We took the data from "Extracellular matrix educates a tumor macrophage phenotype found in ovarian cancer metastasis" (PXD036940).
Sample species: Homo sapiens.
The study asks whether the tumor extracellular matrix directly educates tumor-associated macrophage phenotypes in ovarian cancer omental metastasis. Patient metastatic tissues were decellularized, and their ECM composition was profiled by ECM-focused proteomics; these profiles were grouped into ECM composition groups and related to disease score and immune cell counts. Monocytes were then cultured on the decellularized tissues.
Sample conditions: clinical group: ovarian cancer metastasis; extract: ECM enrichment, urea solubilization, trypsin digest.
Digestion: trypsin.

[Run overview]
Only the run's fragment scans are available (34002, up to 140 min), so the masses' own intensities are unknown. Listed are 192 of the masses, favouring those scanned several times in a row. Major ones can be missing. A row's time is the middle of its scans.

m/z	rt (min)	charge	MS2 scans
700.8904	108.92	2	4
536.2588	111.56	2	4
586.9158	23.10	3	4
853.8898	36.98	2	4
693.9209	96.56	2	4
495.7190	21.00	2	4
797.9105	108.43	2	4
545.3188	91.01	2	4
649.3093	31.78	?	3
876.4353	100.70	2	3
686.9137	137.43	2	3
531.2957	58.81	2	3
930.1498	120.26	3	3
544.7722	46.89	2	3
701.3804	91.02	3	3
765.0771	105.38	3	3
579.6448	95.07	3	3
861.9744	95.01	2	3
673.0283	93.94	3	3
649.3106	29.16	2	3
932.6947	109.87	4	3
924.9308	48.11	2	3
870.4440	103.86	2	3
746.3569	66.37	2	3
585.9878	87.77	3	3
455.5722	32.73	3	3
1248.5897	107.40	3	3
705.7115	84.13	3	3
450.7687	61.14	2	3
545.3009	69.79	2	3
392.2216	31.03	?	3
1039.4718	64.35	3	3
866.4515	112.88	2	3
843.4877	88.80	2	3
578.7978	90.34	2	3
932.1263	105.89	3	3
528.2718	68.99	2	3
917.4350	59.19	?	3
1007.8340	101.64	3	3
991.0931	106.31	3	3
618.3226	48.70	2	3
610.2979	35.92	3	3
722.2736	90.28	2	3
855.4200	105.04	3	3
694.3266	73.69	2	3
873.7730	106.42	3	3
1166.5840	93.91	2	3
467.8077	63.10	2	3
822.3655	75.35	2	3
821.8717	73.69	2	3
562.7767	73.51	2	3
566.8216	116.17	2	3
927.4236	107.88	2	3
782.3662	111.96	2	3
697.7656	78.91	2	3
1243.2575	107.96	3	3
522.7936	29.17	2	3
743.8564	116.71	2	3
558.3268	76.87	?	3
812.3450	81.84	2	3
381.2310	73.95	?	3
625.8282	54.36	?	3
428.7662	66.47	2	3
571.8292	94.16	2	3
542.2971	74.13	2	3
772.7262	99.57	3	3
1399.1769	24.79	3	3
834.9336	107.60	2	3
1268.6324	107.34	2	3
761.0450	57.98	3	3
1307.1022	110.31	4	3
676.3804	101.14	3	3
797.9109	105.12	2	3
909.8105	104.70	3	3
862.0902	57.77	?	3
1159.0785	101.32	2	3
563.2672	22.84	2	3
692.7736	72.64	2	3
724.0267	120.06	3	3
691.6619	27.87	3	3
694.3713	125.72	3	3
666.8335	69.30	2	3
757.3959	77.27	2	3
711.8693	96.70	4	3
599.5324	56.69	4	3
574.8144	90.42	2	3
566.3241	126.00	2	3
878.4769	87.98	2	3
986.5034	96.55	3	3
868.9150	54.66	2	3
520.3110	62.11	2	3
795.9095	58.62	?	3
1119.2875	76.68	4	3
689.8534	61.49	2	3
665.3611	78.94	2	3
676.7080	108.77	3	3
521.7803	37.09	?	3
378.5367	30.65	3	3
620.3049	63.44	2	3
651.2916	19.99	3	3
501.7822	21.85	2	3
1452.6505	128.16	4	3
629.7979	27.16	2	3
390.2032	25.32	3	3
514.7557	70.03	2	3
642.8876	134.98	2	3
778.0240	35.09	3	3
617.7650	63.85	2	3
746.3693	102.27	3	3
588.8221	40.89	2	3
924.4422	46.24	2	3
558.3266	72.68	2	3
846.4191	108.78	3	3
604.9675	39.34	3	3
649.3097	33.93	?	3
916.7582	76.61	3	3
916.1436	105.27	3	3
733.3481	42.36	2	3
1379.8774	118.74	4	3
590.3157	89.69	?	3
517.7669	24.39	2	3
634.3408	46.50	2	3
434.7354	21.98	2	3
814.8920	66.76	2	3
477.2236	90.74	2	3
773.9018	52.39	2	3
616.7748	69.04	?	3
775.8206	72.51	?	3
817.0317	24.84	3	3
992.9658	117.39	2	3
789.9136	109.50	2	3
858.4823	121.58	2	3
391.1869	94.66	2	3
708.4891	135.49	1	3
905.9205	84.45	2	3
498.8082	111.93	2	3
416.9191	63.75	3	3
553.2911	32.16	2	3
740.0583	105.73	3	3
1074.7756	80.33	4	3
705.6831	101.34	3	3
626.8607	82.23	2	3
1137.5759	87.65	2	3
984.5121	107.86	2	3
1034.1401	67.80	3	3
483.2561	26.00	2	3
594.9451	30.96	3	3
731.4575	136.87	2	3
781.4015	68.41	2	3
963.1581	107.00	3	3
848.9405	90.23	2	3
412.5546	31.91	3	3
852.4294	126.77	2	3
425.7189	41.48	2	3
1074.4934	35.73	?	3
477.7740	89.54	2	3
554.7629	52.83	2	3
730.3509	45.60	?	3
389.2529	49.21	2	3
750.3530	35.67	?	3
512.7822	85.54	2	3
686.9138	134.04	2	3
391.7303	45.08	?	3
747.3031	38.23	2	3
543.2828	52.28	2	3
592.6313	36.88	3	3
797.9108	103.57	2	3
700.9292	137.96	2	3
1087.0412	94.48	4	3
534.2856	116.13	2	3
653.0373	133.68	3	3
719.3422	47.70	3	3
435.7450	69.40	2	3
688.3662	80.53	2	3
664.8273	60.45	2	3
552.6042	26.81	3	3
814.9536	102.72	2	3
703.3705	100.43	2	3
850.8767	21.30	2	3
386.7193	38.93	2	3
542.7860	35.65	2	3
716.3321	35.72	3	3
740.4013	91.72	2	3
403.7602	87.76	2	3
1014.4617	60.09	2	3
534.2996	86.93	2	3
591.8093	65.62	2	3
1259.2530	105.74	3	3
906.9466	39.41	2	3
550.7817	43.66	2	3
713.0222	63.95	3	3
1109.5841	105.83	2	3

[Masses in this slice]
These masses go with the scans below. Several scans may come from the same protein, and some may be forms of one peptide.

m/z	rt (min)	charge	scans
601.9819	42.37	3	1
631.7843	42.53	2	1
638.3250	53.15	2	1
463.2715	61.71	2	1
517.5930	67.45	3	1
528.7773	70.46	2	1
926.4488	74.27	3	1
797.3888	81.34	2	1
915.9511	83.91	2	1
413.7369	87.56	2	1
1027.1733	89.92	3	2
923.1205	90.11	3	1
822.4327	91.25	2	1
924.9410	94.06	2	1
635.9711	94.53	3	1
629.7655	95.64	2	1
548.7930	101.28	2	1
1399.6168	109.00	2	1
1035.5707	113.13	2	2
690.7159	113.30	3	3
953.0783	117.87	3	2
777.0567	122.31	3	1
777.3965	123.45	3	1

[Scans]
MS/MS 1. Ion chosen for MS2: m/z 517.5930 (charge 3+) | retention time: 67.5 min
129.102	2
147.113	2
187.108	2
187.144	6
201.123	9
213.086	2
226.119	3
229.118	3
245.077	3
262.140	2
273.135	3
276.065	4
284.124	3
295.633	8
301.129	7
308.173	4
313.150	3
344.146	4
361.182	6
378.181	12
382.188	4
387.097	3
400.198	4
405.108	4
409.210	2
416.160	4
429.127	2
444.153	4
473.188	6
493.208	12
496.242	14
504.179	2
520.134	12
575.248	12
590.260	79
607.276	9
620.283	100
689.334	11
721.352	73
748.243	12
Proposed sequence: HYVYGPLPQSFDK
Confidence in the match: 0.99
Explained peaks:
mz,ion
129.10,y1-H2O
147.11,y1
226.12,internal-PQ
262.14,y2
273.14,a2
301.13,b2
313.15,internal-PQS
361.18,y6^2+
382.19,b3-H2O
400.20,b3
409.21,y3
496.24,y4
575.25,internal-PQSFD
607.28,y5-NH3
620.28,b5
721.35,y6

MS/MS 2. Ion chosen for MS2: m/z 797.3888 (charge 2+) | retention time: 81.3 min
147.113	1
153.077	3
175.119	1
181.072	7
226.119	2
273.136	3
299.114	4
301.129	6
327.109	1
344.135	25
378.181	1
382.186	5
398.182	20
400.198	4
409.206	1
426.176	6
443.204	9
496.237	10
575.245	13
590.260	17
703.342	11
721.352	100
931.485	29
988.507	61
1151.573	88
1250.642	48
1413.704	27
Relative to scan 1, the neutral mass is about 43.01 Da heavier. Recurring here: scan 1's y1, y3, y4 and y6. Moved by the same mass: scan 1's b2 to 344.14, b3 to 443.20.
Proposed sequence: (+43.01)-HYVYGPLPQSFDK
Confidence in the match: 0.85
Explained peaks:
mz,ion
147.11,y1
153.08,a1
181.07,b1
226.12,internal-PQ
344.14,b2
409.21,y3
443.20,b3
496.24,y4
575.25,internal-PQSFD
703.34,y6-H2O
721.35,y6
931.49,y8
988.51,y9
1151.57,y10
1250.64,y11
1413.70,y12

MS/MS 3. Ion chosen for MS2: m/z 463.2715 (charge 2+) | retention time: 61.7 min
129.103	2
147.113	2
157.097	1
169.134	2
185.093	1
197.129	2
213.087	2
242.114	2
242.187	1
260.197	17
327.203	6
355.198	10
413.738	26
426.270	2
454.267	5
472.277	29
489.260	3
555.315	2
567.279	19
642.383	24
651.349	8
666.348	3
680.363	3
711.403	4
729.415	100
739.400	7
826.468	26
Proposed sequence: VPSGLPDLK
Confidence in the match: 0.99
Explained peaks:
mz,ion
129.10,y1-H2O
147.11,y1
157.10,internal-PS-CO
169.13,a2
185.09,internal-PS
197.13,b2
213.09,internal-PD
242.11,internal-PSG
242.19,y2-H2O
260.20,y2
355.20,internal-PSGL
413.74,y8^2+
426.27,a5
454.27,b5
472.28,y4
567.28,internal-PSGLPD
642.38,y6
666.35,b7
711.40,y7-H2O
729.42,y7
826.47,y8

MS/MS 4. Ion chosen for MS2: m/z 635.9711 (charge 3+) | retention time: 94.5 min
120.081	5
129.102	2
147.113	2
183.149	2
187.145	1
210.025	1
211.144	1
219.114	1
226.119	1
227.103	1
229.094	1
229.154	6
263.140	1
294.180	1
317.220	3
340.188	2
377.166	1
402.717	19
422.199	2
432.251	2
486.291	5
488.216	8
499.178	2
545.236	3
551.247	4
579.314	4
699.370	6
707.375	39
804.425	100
Proposed sequence: GGNPLENSGFEPGAFDGLK
Confidence in the match: 0.90
Explained peaks:
mz,ion
120.08,F immonium
129.10,y1-H2O
147.11,y1
183.15,internal-PL-CO
211.14,internal-PL
219.11,internal-AF
226.12,internal-PGA
227.10,internal-EP
229.09,b3
317.22,y3
340.19,internal-PLE
402.72,y8^2+
422.20,b5-NH3
432.25,y4
488.22,internal-PGAFD
545.24,internal-PGAFDG
551.25,b6-NH3
579.31,y5
707.38,y7
804.43,y8

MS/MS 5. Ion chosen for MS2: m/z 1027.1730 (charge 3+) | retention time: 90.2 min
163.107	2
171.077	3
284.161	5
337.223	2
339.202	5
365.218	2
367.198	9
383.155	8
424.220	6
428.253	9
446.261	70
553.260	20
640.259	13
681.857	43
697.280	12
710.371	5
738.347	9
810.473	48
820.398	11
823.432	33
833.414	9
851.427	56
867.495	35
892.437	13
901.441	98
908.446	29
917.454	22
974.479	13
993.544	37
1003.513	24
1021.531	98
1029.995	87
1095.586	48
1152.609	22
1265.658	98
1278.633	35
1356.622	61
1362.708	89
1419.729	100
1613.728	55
Proposed sequence: GIP(+15.99)GPVGEQGLP(+15.99)GSP(+15.99)GPDGPP(+15.99)GPMGPP(+15.99)GLP(+15.99)GLK
Confidence in the match: 0.35
Explained peaks:
mz,ion
171.08,internal-P(+15.99)G
284.16,b3
367.20,internal-P(+15.99)GPV
383.16,internal-P(+15.99)GPD
424.22,internal-P(+15.99)GPVG
553.26,internal-P(+15.99)GPVGE
681.86,y14^2+
710.37,y15^2+
810.47,y8
823.43,a9
833.41,b9-H2O
851.43,b9
867.50,y9
892.44,y19-H2O^2+
901.44,y19^2+
908.45,b10
1003.51,b11-H2O
1021.53,b11
1030.00,y22^2+
1095.59,y11
1152.61,y12
1265.66,y13
1278.63,b14
1362.71,y14
1419.73,y15

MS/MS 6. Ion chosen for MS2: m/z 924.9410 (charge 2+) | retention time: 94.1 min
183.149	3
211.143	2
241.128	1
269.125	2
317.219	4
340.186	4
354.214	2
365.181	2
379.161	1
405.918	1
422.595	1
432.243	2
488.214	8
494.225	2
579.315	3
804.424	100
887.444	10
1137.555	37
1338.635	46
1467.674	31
Relative to scan 4, the neutral mass is about 57.02 Da lighter. Recurring here: scan 4's y3, y4, y5 and y8.
Proposed sequence: GNPLENSGFEPGAFDGLK
Confidence in the match: 0.90
Explained peaks:
mz,ion
183.15,internal-PL-CO
211.14,internal-PL
241.13,a3
269.13,b3
317.22,y3
340.19,internal-PLE
365.18,b4-NH3
432.24,y4
488.21,internal-PGAFD
494.23,b5-NH3
579.32,y5
804.42,y8
1137.56,y11
1338.64,y13
1467.67,y14

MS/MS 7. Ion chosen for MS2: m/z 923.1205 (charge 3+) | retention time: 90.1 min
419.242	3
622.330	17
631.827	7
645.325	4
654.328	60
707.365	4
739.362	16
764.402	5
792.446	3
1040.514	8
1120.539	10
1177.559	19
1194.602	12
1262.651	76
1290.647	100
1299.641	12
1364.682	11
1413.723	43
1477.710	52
Proposed sequence: GPP(+15.99)GRP(+15.99)GLP(+15.99)GADGLP(+15.99)GP(+15.99)P(+15.99)GTMLM(+15.99)LPFR
Confidence in the match: 0.15
Other candidates: GPP(+15.99)GRP(+15.99)GLP(+15.99)GADGLP(+15.99)GP(+15.99)P(+15.99)GTM(+15.99)LMLPFR, 0.05; GPP(+15.99)GRP(+15.99)GLP(+15.99)GADGLP(+15.99)GPP(+15.99)GTM(+15.99)LM(+15.99)LPFR, 0.05
The fragments leave the site open.
Explained peaks for the first candidate:
mz,ion
419.24,y3
622.33,y11-CH4SO^2+
645.33,y11-H2O^2+
654.33,y11^2+
707.37,y13-CH4SO^2+
739.36,y13^2+
764.40,b8
792.45,y6
1120.54,b12
1177.56,b13
1194.60,y10
1262.65,a14
1290.65,b14
1364.68,y12
1413.72,y13-CH4SO
1477.71,y13

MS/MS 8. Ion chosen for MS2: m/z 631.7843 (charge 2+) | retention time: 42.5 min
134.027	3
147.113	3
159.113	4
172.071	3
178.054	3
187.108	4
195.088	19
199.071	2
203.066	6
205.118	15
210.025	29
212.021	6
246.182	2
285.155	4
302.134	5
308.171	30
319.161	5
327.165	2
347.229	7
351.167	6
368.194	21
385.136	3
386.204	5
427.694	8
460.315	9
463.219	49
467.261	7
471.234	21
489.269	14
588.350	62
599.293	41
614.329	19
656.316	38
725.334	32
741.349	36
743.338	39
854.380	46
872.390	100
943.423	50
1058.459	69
Proposed sequence: GHIYQGSEADSV
Confidence in the match: 0.99
Explained peaks:
mz,ion
187.11,y2-H2O
195.09,b2
203.07,internal-DS
205.12,y2
302.13,y3-H2O
308.17,b3
427.69,b8-H2O^2+
471.23,b4
599.29,b5
656.32,b6
725.33,b7-H2O
854.38,b8-H2O
872.39,b8
943.42,b9
1058.46,b10

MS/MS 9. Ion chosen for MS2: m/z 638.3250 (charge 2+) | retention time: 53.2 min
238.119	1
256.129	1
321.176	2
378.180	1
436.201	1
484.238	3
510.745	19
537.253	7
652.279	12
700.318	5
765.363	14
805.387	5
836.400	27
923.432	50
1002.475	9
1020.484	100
Proposed sequence: AAIPSALDTN(+0.98)SSK
Confidence in the match: 0.99
Explained peaks:
mz,ion
238.12,internal-PSA-H2O
256.13,internal-PSA
321.18,y3
436.20,y4
484.24,internal-PSALD
510.75,y10^2+
537.25,y5
652.28,y6
765.36,y7
836.40,y8
923.43,y9
1002.48,y10-H2O
1020.48,y10

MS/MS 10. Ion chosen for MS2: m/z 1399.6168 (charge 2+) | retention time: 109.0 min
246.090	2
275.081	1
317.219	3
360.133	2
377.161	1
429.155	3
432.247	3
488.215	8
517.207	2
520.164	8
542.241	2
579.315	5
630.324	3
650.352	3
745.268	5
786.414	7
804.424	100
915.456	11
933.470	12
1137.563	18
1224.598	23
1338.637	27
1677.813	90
Relative to scan 4, the neutral mass is about 892.33 Da heavier. Shared peaks include scan 4's y3, y4, y5 and y8.
Proposed sequence: NMNC(+57.02)IEMGGNPLENSGFEPGAFDGLK
Confidence in the match: 0.99
Explained peaks:
mz,ion
246.09,b2
275.08,internal-NC(+57.02)
317.22,y3
360.13,b3
432.25,y4
488.22,internal-PGAFD
517.21,internal-NC(+57.02)IE
520.16,b4
579.32,y5
650.35,y6
745.27,b6-NH3
786.41,y8-H2O
804.42,y8
915.46,y9-H2O
933.47,y9
1137.56,y11
1224.60,y12
1338.64,y13
1677.81,y16

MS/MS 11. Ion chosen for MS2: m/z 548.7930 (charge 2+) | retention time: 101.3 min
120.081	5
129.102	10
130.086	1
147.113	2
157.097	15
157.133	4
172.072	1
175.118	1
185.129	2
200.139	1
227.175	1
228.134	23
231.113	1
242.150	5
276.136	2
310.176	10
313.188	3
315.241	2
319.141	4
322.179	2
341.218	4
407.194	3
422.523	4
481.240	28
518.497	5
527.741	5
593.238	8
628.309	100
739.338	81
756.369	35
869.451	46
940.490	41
Proposed sequence: (+43.01)-LAIQFGNYK
Confidence in the match: 0.85
Explained peaks:
mz,ion
120.08,F immonium
129.10,a1
130.09,y1-NH3
147.11,y1
157.10,b1
157.13,internal-AI-CO
172.07,internal-GN
185.13,internal-AI
200.14,a2
228.13,b2
242.15,internal-IQ
276.14,internal-QF
310.18,y2
313.19,internal-AIQ
319.14,internal-FGN
341.22,b3
407.19,y3-NH3
481.24,y4
628.31,y5
739.34,y6-NH3
756.37,y6
869.45,y7
940.49,y8

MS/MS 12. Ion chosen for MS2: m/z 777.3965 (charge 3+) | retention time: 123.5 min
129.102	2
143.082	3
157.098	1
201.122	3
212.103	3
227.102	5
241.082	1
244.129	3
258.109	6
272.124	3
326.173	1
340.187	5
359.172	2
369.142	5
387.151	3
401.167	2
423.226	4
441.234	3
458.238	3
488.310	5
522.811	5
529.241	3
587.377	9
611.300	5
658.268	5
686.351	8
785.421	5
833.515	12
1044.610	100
Proposed sequence: (+43.01)-VEEQEPELTSTPNFVVEVIK
Confidence in the match: 0.40
Explained peaks:
mz,ion
129.10,y1-H2O
143.08,b1
212.10,internal-PN
227.10,internal-EP
244.13,a2
258.11,internal-EQ
272.12,b2
340.19,internal-PEL
359.17,internal-PNF
369.14,internal-EEQ-H2O
387.15,internal-EEQ
401.17,b3
441.23,internal-PELT
458.24,internal-PNFV
488.31,y4
522.81,y9^2+
587.38,y5
658.27,b5
686.35,internal-PNFVVE
833.52,y7
1044.61,y9

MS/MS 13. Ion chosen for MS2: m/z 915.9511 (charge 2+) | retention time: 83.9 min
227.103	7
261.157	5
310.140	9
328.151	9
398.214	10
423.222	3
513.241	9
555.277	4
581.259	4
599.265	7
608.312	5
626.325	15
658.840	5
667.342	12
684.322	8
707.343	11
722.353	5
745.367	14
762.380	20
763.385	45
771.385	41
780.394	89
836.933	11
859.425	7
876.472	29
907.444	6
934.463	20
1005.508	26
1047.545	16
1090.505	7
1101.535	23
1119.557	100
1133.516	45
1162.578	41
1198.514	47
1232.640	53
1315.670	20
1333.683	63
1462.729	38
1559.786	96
Proposed sequence: (+43.01)-DLPETLNELHLDHNK
Confidence in the match: 0.90
Explained peaks:
mz,ion
227.10,internal-PE
261.16,y2
310.14,internal-PET-H2O
328.15,internal-PET
398.21,y3
513.24,y4
555.28,internal-PETLN
581.26,b5-H2O
599.27,b5
608.31,y5-H2O
626.33,y5
658.84,y11-NH3^2+
667.34,y11^2+
684.32,internal-PETLNE
745.37,y6-H2O
763.39,y6
771.39,y13-H2O^2+
780.39,y13^2+
836.93,y14^2+
876.47,y7
907.44,precursor-NH3^2+
1005.51,y8
1101.54,y9-H2O
1119.56,y9
1232.64,y10
1315.67,y11-H2O
1333.68,y11
1462.73,y12
1559.79,y13

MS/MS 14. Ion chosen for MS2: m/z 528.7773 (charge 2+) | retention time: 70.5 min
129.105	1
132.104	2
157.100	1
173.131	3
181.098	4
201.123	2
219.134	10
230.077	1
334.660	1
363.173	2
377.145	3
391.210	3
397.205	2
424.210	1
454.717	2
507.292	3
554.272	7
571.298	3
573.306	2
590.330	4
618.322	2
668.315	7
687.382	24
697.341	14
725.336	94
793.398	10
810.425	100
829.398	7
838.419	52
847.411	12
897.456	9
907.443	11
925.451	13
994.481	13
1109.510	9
Proposed sequence: RAYYNGISL
Confidence in the match: 0.99
Explained peaks:
mz,ion
132.10,y1
201.12,y2-H2O
219.13,y2
334.66,b5^2+
363.17,b6^2+
391.21,b3
454.72,b8-NH3^2+
554.27,b4
668.32,b5
697.34,a6
725.34,b6
810.43,a7
829.40,y7
838.42,b7
897.46,a8
907.44,b8-H2O
925.45,b8

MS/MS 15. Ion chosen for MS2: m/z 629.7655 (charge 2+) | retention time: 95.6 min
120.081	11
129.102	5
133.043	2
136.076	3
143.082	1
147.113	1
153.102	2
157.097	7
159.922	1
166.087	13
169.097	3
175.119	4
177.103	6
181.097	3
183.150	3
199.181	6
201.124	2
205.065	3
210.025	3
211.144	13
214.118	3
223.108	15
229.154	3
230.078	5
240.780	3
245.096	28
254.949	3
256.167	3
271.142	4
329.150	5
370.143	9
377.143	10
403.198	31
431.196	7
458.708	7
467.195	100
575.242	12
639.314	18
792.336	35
Proposed sequence: VGVNDFC(+57.02)PM(+15.99)GF
Confidence in the match: 0.85
Other candidates: VGVNDFC(+57.02)P(+15.99)MGF, 0.15
The fragments leave the site open.
Explained peaks for the first candidate:
mz,ion
120.08,F immonium
129.10,a2
133.04,C(cam) immonium
157.10,b2
166.09,y1
205.07,internal-M(+15.99)G
214.12,internal-VN
223.11,y2
230.08,internal-ND
245.10,internal-PM(+15.99)
256.17,b3
271.14,internal-GVN
370.14,y3
377.14,internal-NDF
403.20,y4-CH4SO
467.20,y4
792.34,b7

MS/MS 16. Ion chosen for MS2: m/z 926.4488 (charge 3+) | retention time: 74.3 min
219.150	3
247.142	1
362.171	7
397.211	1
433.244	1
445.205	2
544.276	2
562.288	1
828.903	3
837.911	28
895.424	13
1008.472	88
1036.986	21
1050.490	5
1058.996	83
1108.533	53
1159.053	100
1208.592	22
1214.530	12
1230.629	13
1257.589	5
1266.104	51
Proposed sequence: FVN(+0.98)VTVTPEDQC(+57.02)RPNNVC(+57.02)TGVLTR
Confidence in the match: 0.90
Explained peaks:
mz,ion
219.15,a2
247.14,b2
362.17,b3
544.28,b5-H2O
562.29,b5
828.90,y14-H2O^2+
837.91,y14^2+
895.42,y15^2+
1008.47,y17^2+
1050.49,y18-NH3^2+
1059.00,y18^2+
1108.53,y19^2+
1159.05,y20^2+
1208.59,y21^2+
1230.63,y11
1257.59,y22-NH3^2+
1266.10,y22^2+

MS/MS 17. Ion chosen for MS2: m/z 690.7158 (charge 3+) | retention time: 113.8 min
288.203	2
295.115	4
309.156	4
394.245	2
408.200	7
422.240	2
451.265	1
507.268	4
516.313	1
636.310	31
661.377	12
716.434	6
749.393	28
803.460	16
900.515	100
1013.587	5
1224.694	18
Proposed sequence: (+43.01)-NHLVEIPPNLPSSLVELR
Confidence in the match: 0.90
Explained peaks:
mz,ion
288.20,y2
295.12,b2
309.16,internal-PPN
408.20,b3
422.24,internal-IPPN
507.27,b4
516.31,y4
636.31,b5
661.38,y12^2+
716.43,y6
749.39,b6
803.46,y7
900.52,y8
1013.59,y9
1224.69,y11

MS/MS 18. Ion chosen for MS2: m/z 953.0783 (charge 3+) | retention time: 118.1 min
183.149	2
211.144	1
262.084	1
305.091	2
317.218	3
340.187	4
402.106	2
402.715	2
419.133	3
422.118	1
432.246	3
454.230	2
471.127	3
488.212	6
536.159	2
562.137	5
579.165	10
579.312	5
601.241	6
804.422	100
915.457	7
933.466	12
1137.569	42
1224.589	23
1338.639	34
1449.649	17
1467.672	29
Proposed sequence: (+43.01)-NM(+15.99)NC(+57.02)IEMGGNPLENSGFEPGAFDGLK
Confidence in the match: 0.35
Explained peaks:
mz,ion
183.15,internal-PL-CO
211.14,internal-PL
262.08,internal-M(+15.99)N
305.09,b2
317.22,y3
340.19,internal-PLE
402.11,b3-NH3
402.72,y8^2+
419.13,b3
422.12,internal-M(+15.99)NC(+57.02)
432.25,y4
454.23,internal-NPLE
488.21,internal-PGAFD
562.14,b4-NH3
579.17,b4
579.31,y5
804.42,y8
915.46,y9-H2O
933.47,y9
1224.59,y12
1338.64,y13
1449.65,y14-H2O
1467.67,y14

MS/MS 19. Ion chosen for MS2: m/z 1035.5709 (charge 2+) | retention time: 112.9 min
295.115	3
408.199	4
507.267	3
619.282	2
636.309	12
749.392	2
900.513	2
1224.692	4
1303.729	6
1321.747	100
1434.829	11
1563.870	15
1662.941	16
Proposed sequence: (+43.01)-NHLVEIPPNLPSSLVELR
Confidence in the match: 0.40
Explained peaks:
mz,ion
295.12,b2
408.20,b3
507.27,b4
619.28,b5-NH3
636.31,b5
749.39,b6
900.51,y8
1224.69,y11
1303.73,y12-H2O
1321.75,y12
1434.83,y13
1563.87,y14
1662.94,y15

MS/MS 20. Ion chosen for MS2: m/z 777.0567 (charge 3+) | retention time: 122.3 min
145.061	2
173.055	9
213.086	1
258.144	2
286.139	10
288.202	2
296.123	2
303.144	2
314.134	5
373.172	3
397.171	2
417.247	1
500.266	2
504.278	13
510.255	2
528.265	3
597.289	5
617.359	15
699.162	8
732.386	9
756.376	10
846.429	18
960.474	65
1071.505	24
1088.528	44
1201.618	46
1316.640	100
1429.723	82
Proposed sequence: (+43.01)-EISPDTTLLDLQNNDISELR
Confidence in the match: 0.85
Explained peaks:
mz,ion
145.06,a1
173.06,b1
213.09,internal-PD
258.14,a2
286.14,b2
288.20,y2
296.12,internal-PDT-H2O
314.13,internal-PDT
373.17,b3
417.25,y3
504.28,y4
528.27,internal-PDTTL
617.36,y5
732.39,y6
846.43,y7
960.47,y8
1071.51,y9-NH3
1088.53,y9
1201.62,y10
1316.64,y11
1429.72,y12

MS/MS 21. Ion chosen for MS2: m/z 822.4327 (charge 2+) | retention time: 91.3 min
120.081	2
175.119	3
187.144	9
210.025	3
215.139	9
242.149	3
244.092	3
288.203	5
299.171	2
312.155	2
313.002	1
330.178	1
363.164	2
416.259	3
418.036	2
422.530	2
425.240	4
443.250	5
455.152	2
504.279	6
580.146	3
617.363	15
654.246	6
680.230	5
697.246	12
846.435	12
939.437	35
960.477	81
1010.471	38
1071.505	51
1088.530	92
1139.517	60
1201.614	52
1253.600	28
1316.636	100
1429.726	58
Relative to scan 20, the neutral mass is about 685.30 Da lighter. Recurring here: scan 20's y4, y5, y7, y8, y9, y10, y11 and y12.
Proposed sequence: TLLDLQNNDISELR
Confidence in the match: 0.99
Explained peaks:
mz,ion
175.12,y1
187.14,a2
215.14,b2
242.15,internal-LQ
288.20,y2
425.24,b4-H2O
443.25,b4
504.28,y4
617.36,y5
846.44,y7
960.48,y8
1010.47,b9-NH3
1071.51,y9-NH3
1088.53,y9
1201.61,y10
1316.64,y11
1429.73,y12

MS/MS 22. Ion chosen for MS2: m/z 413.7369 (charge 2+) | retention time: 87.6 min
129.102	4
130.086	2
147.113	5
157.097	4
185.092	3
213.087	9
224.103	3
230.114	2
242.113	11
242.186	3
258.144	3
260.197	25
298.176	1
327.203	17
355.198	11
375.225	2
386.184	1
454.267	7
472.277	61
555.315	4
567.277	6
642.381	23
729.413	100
Against scan 3, this peptide measures about 99.07 Da lighter. Shared peaks include that scan's y1, y2, y4, y6 and y7. Moved by the same mass: scan 3's b5 to 355.20 (b4 here), b7 to 567.28 (b6 here).
Proposed sequence: PSGLPDLK
Confidence in the match: 0.99
Explained peaks:
mz,ion
129.10,y1-H2O
130.09,y1-NH3
147.11,y1
157.10,a2
185.09,b2
213.09,internal-PD
224.10,b3-H2O
242.11,b3
242.19,y2-H2O
258.14,internal-SGL
260.20,y2
327.20,a4
355.20,b4
375.23,y3
454.27,y4-H2O
472.28,y4
567.28,b6
642.38,y6
729.41,y7

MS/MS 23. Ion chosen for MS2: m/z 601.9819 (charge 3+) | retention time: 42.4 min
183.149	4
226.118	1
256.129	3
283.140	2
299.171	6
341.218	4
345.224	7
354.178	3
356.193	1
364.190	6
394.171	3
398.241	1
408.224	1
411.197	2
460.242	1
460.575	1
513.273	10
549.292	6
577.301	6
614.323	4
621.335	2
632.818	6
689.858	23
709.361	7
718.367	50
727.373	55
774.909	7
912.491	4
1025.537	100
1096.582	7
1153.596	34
Proposed sequence: TGPIGPQGAP(+15.99)GKP(+15.99)GPDGLR
Confidence in the match: 0.90
Explained peaks:
mz,ion
226.12,internal-PQ
256.13,b3
283.14,internal-GPQ
299.17,internal-P(+15.99)GK
345.22,y3
354.18,internal-PQGA
356.19,internal-GKP(+15.99)G
364.19,y7^2+
408.22,b5-H2O
513.27,y10^2+
549.29,y17^3+
577.30,y12^2+
614.32,y6
632.82,y13-NH3^2+
689.86,y14^2+
709.36,y7-H2O
718.37,y15^2+
727.37,y7
774.91,y16^2+
912.49,y9
1025.54,y10
1096.58,y11
1153.60,y12

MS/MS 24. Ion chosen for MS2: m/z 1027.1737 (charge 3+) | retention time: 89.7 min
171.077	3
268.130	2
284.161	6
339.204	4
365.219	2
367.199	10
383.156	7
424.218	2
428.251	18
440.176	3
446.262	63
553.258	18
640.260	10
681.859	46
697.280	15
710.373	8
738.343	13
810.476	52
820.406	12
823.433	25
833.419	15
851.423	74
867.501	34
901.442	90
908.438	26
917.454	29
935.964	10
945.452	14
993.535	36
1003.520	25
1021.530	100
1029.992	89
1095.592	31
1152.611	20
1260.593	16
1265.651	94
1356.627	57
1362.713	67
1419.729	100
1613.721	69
Proposed sequence: GIP(+15.99)GPVGEQGLP(+15.99)GSP(+15.99)GPDGPP(+15.99)GPMGPP(+15.99)GLP(+15.99)GLK
Confidence in the match: 0.35
Explained peaks:
mz,ion
171.08,internal-P(+15.99)G
268.13,internal-P(+15.99)GP
284.16,b3
367.20,internal-P(+15.99)GPV
383.16,internal-P(+15.99)GPD
424.22,internal-P(+15.99)GPVG
440.18,internal-P(+15.99)GPDG
681.86,y14^2+
710.37,y15^2+
810.48,y8
823.43,a9
833.42,b9-H2O
851.42,b9
867.50,y9
901.44,y19^2+
908.44,b10
935.96,y20-H2O^2+
993.54,a11
1003.52,b11-H2O
1021.53,b11
1029.99,y22^2+
1095.59,y11
1152.61,y12
1265.65,y13
1362.71,y14
1419.73,y15

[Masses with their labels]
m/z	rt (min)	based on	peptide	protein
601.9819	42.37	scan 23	TGPIGPQGAP(+15.99)GKP(+15.99)GPDGLR	COL5A1
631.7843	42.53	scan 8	GHIYQGSEADSV	C1QA
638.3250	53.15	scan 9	AAIPSALDTN(+0.98)SSK	LGALS3BP
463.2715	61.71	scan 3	VPSGLPDLK	BGN
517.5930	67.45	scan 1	HYVYGPLPQSFDK	COX4I1
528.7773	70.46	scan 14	RAYYNGISL	BGN
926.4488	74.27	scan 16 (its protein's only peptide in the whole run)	FVN(+0.98)VTVTPEDQC(+57.02)RPNNVC(+57.02)TGVLTR	AZU1 (rests on one peptide)
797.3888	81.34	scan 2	(+43.01)-HYVYGPLPQSFDK	COX4I1
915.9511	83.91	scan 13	(+43.01)-DLPETLNELHLDHNK	BGN
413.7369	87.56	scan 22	PSGLPDLK	BGN
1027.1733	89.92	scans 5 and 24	GIP(+15.99)GPVGEQGLP(+15.99)GSP(+15.99)GPDGPP(+15.99)GPMGPP(+15.99)GLP(+15.99)GLK (only a guess)	COL5A1, if the peptide is right
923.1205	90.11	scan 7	GPP(+15.99)GRP(+15.99)GLP(+15.99)GADGLP(+15.99)GP(+15.99)P(+15.99)GTMLM(+15.99)LPFR (only a guess)	COL5A1 (or a close relative), if the peptide is right
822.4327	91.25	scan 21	TLLDLQNNDISELR	BGN
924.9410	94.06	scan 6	GNPLENSGFEPGAFDGLK	BGN
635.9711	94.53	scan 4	GGNPLENSGFEPGAFDGLK	BGN
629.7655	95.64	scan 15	VGVNDFC(+57.02)PM(+15.99)GF (site uncertain)	BGN
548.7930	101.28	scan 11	(+43.01)-LAIQFGNYK	BGN
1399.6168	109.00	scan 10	NMNC(+57.02)IEMGGNPLENSGFEPGAFDGLK	BGN
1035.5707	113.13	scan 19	(+43.01)-NHLVEIPPNLPSSLVELR (only a guess)	BGN, if the peptide is right
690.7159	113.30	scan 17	(+43.01)-NHLVEIPPNLPSSLVELR	BGN
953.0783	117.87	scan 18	(+43.01)-NM(+15.99)NC(+57.02)IEMGGNPLENSGFEPGAFDGLK (only a guess)	BGN, if the peptide is right
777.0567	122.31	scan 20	(+43.01)-EISPDTTLLDLQNNDISELR	BGN
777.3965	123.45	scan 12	(+43.01)-VEEQEPELTSTPNFVVEVIK (only a guess)	C1QBP, if the peptide is right

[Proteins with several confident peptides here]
- Scans 3, 4, 6, 10, 11, 13, 14, 15, 17, 20, 21 and 22: 12 peptides of Biglycan (BGN, P21810). These scans cover residues 87-106, 148-165, 184-209, 226-240, 292-300, 315-325, 329-337 and 359-367 of its 368 residues. Scans 18 and 19 may belong here too.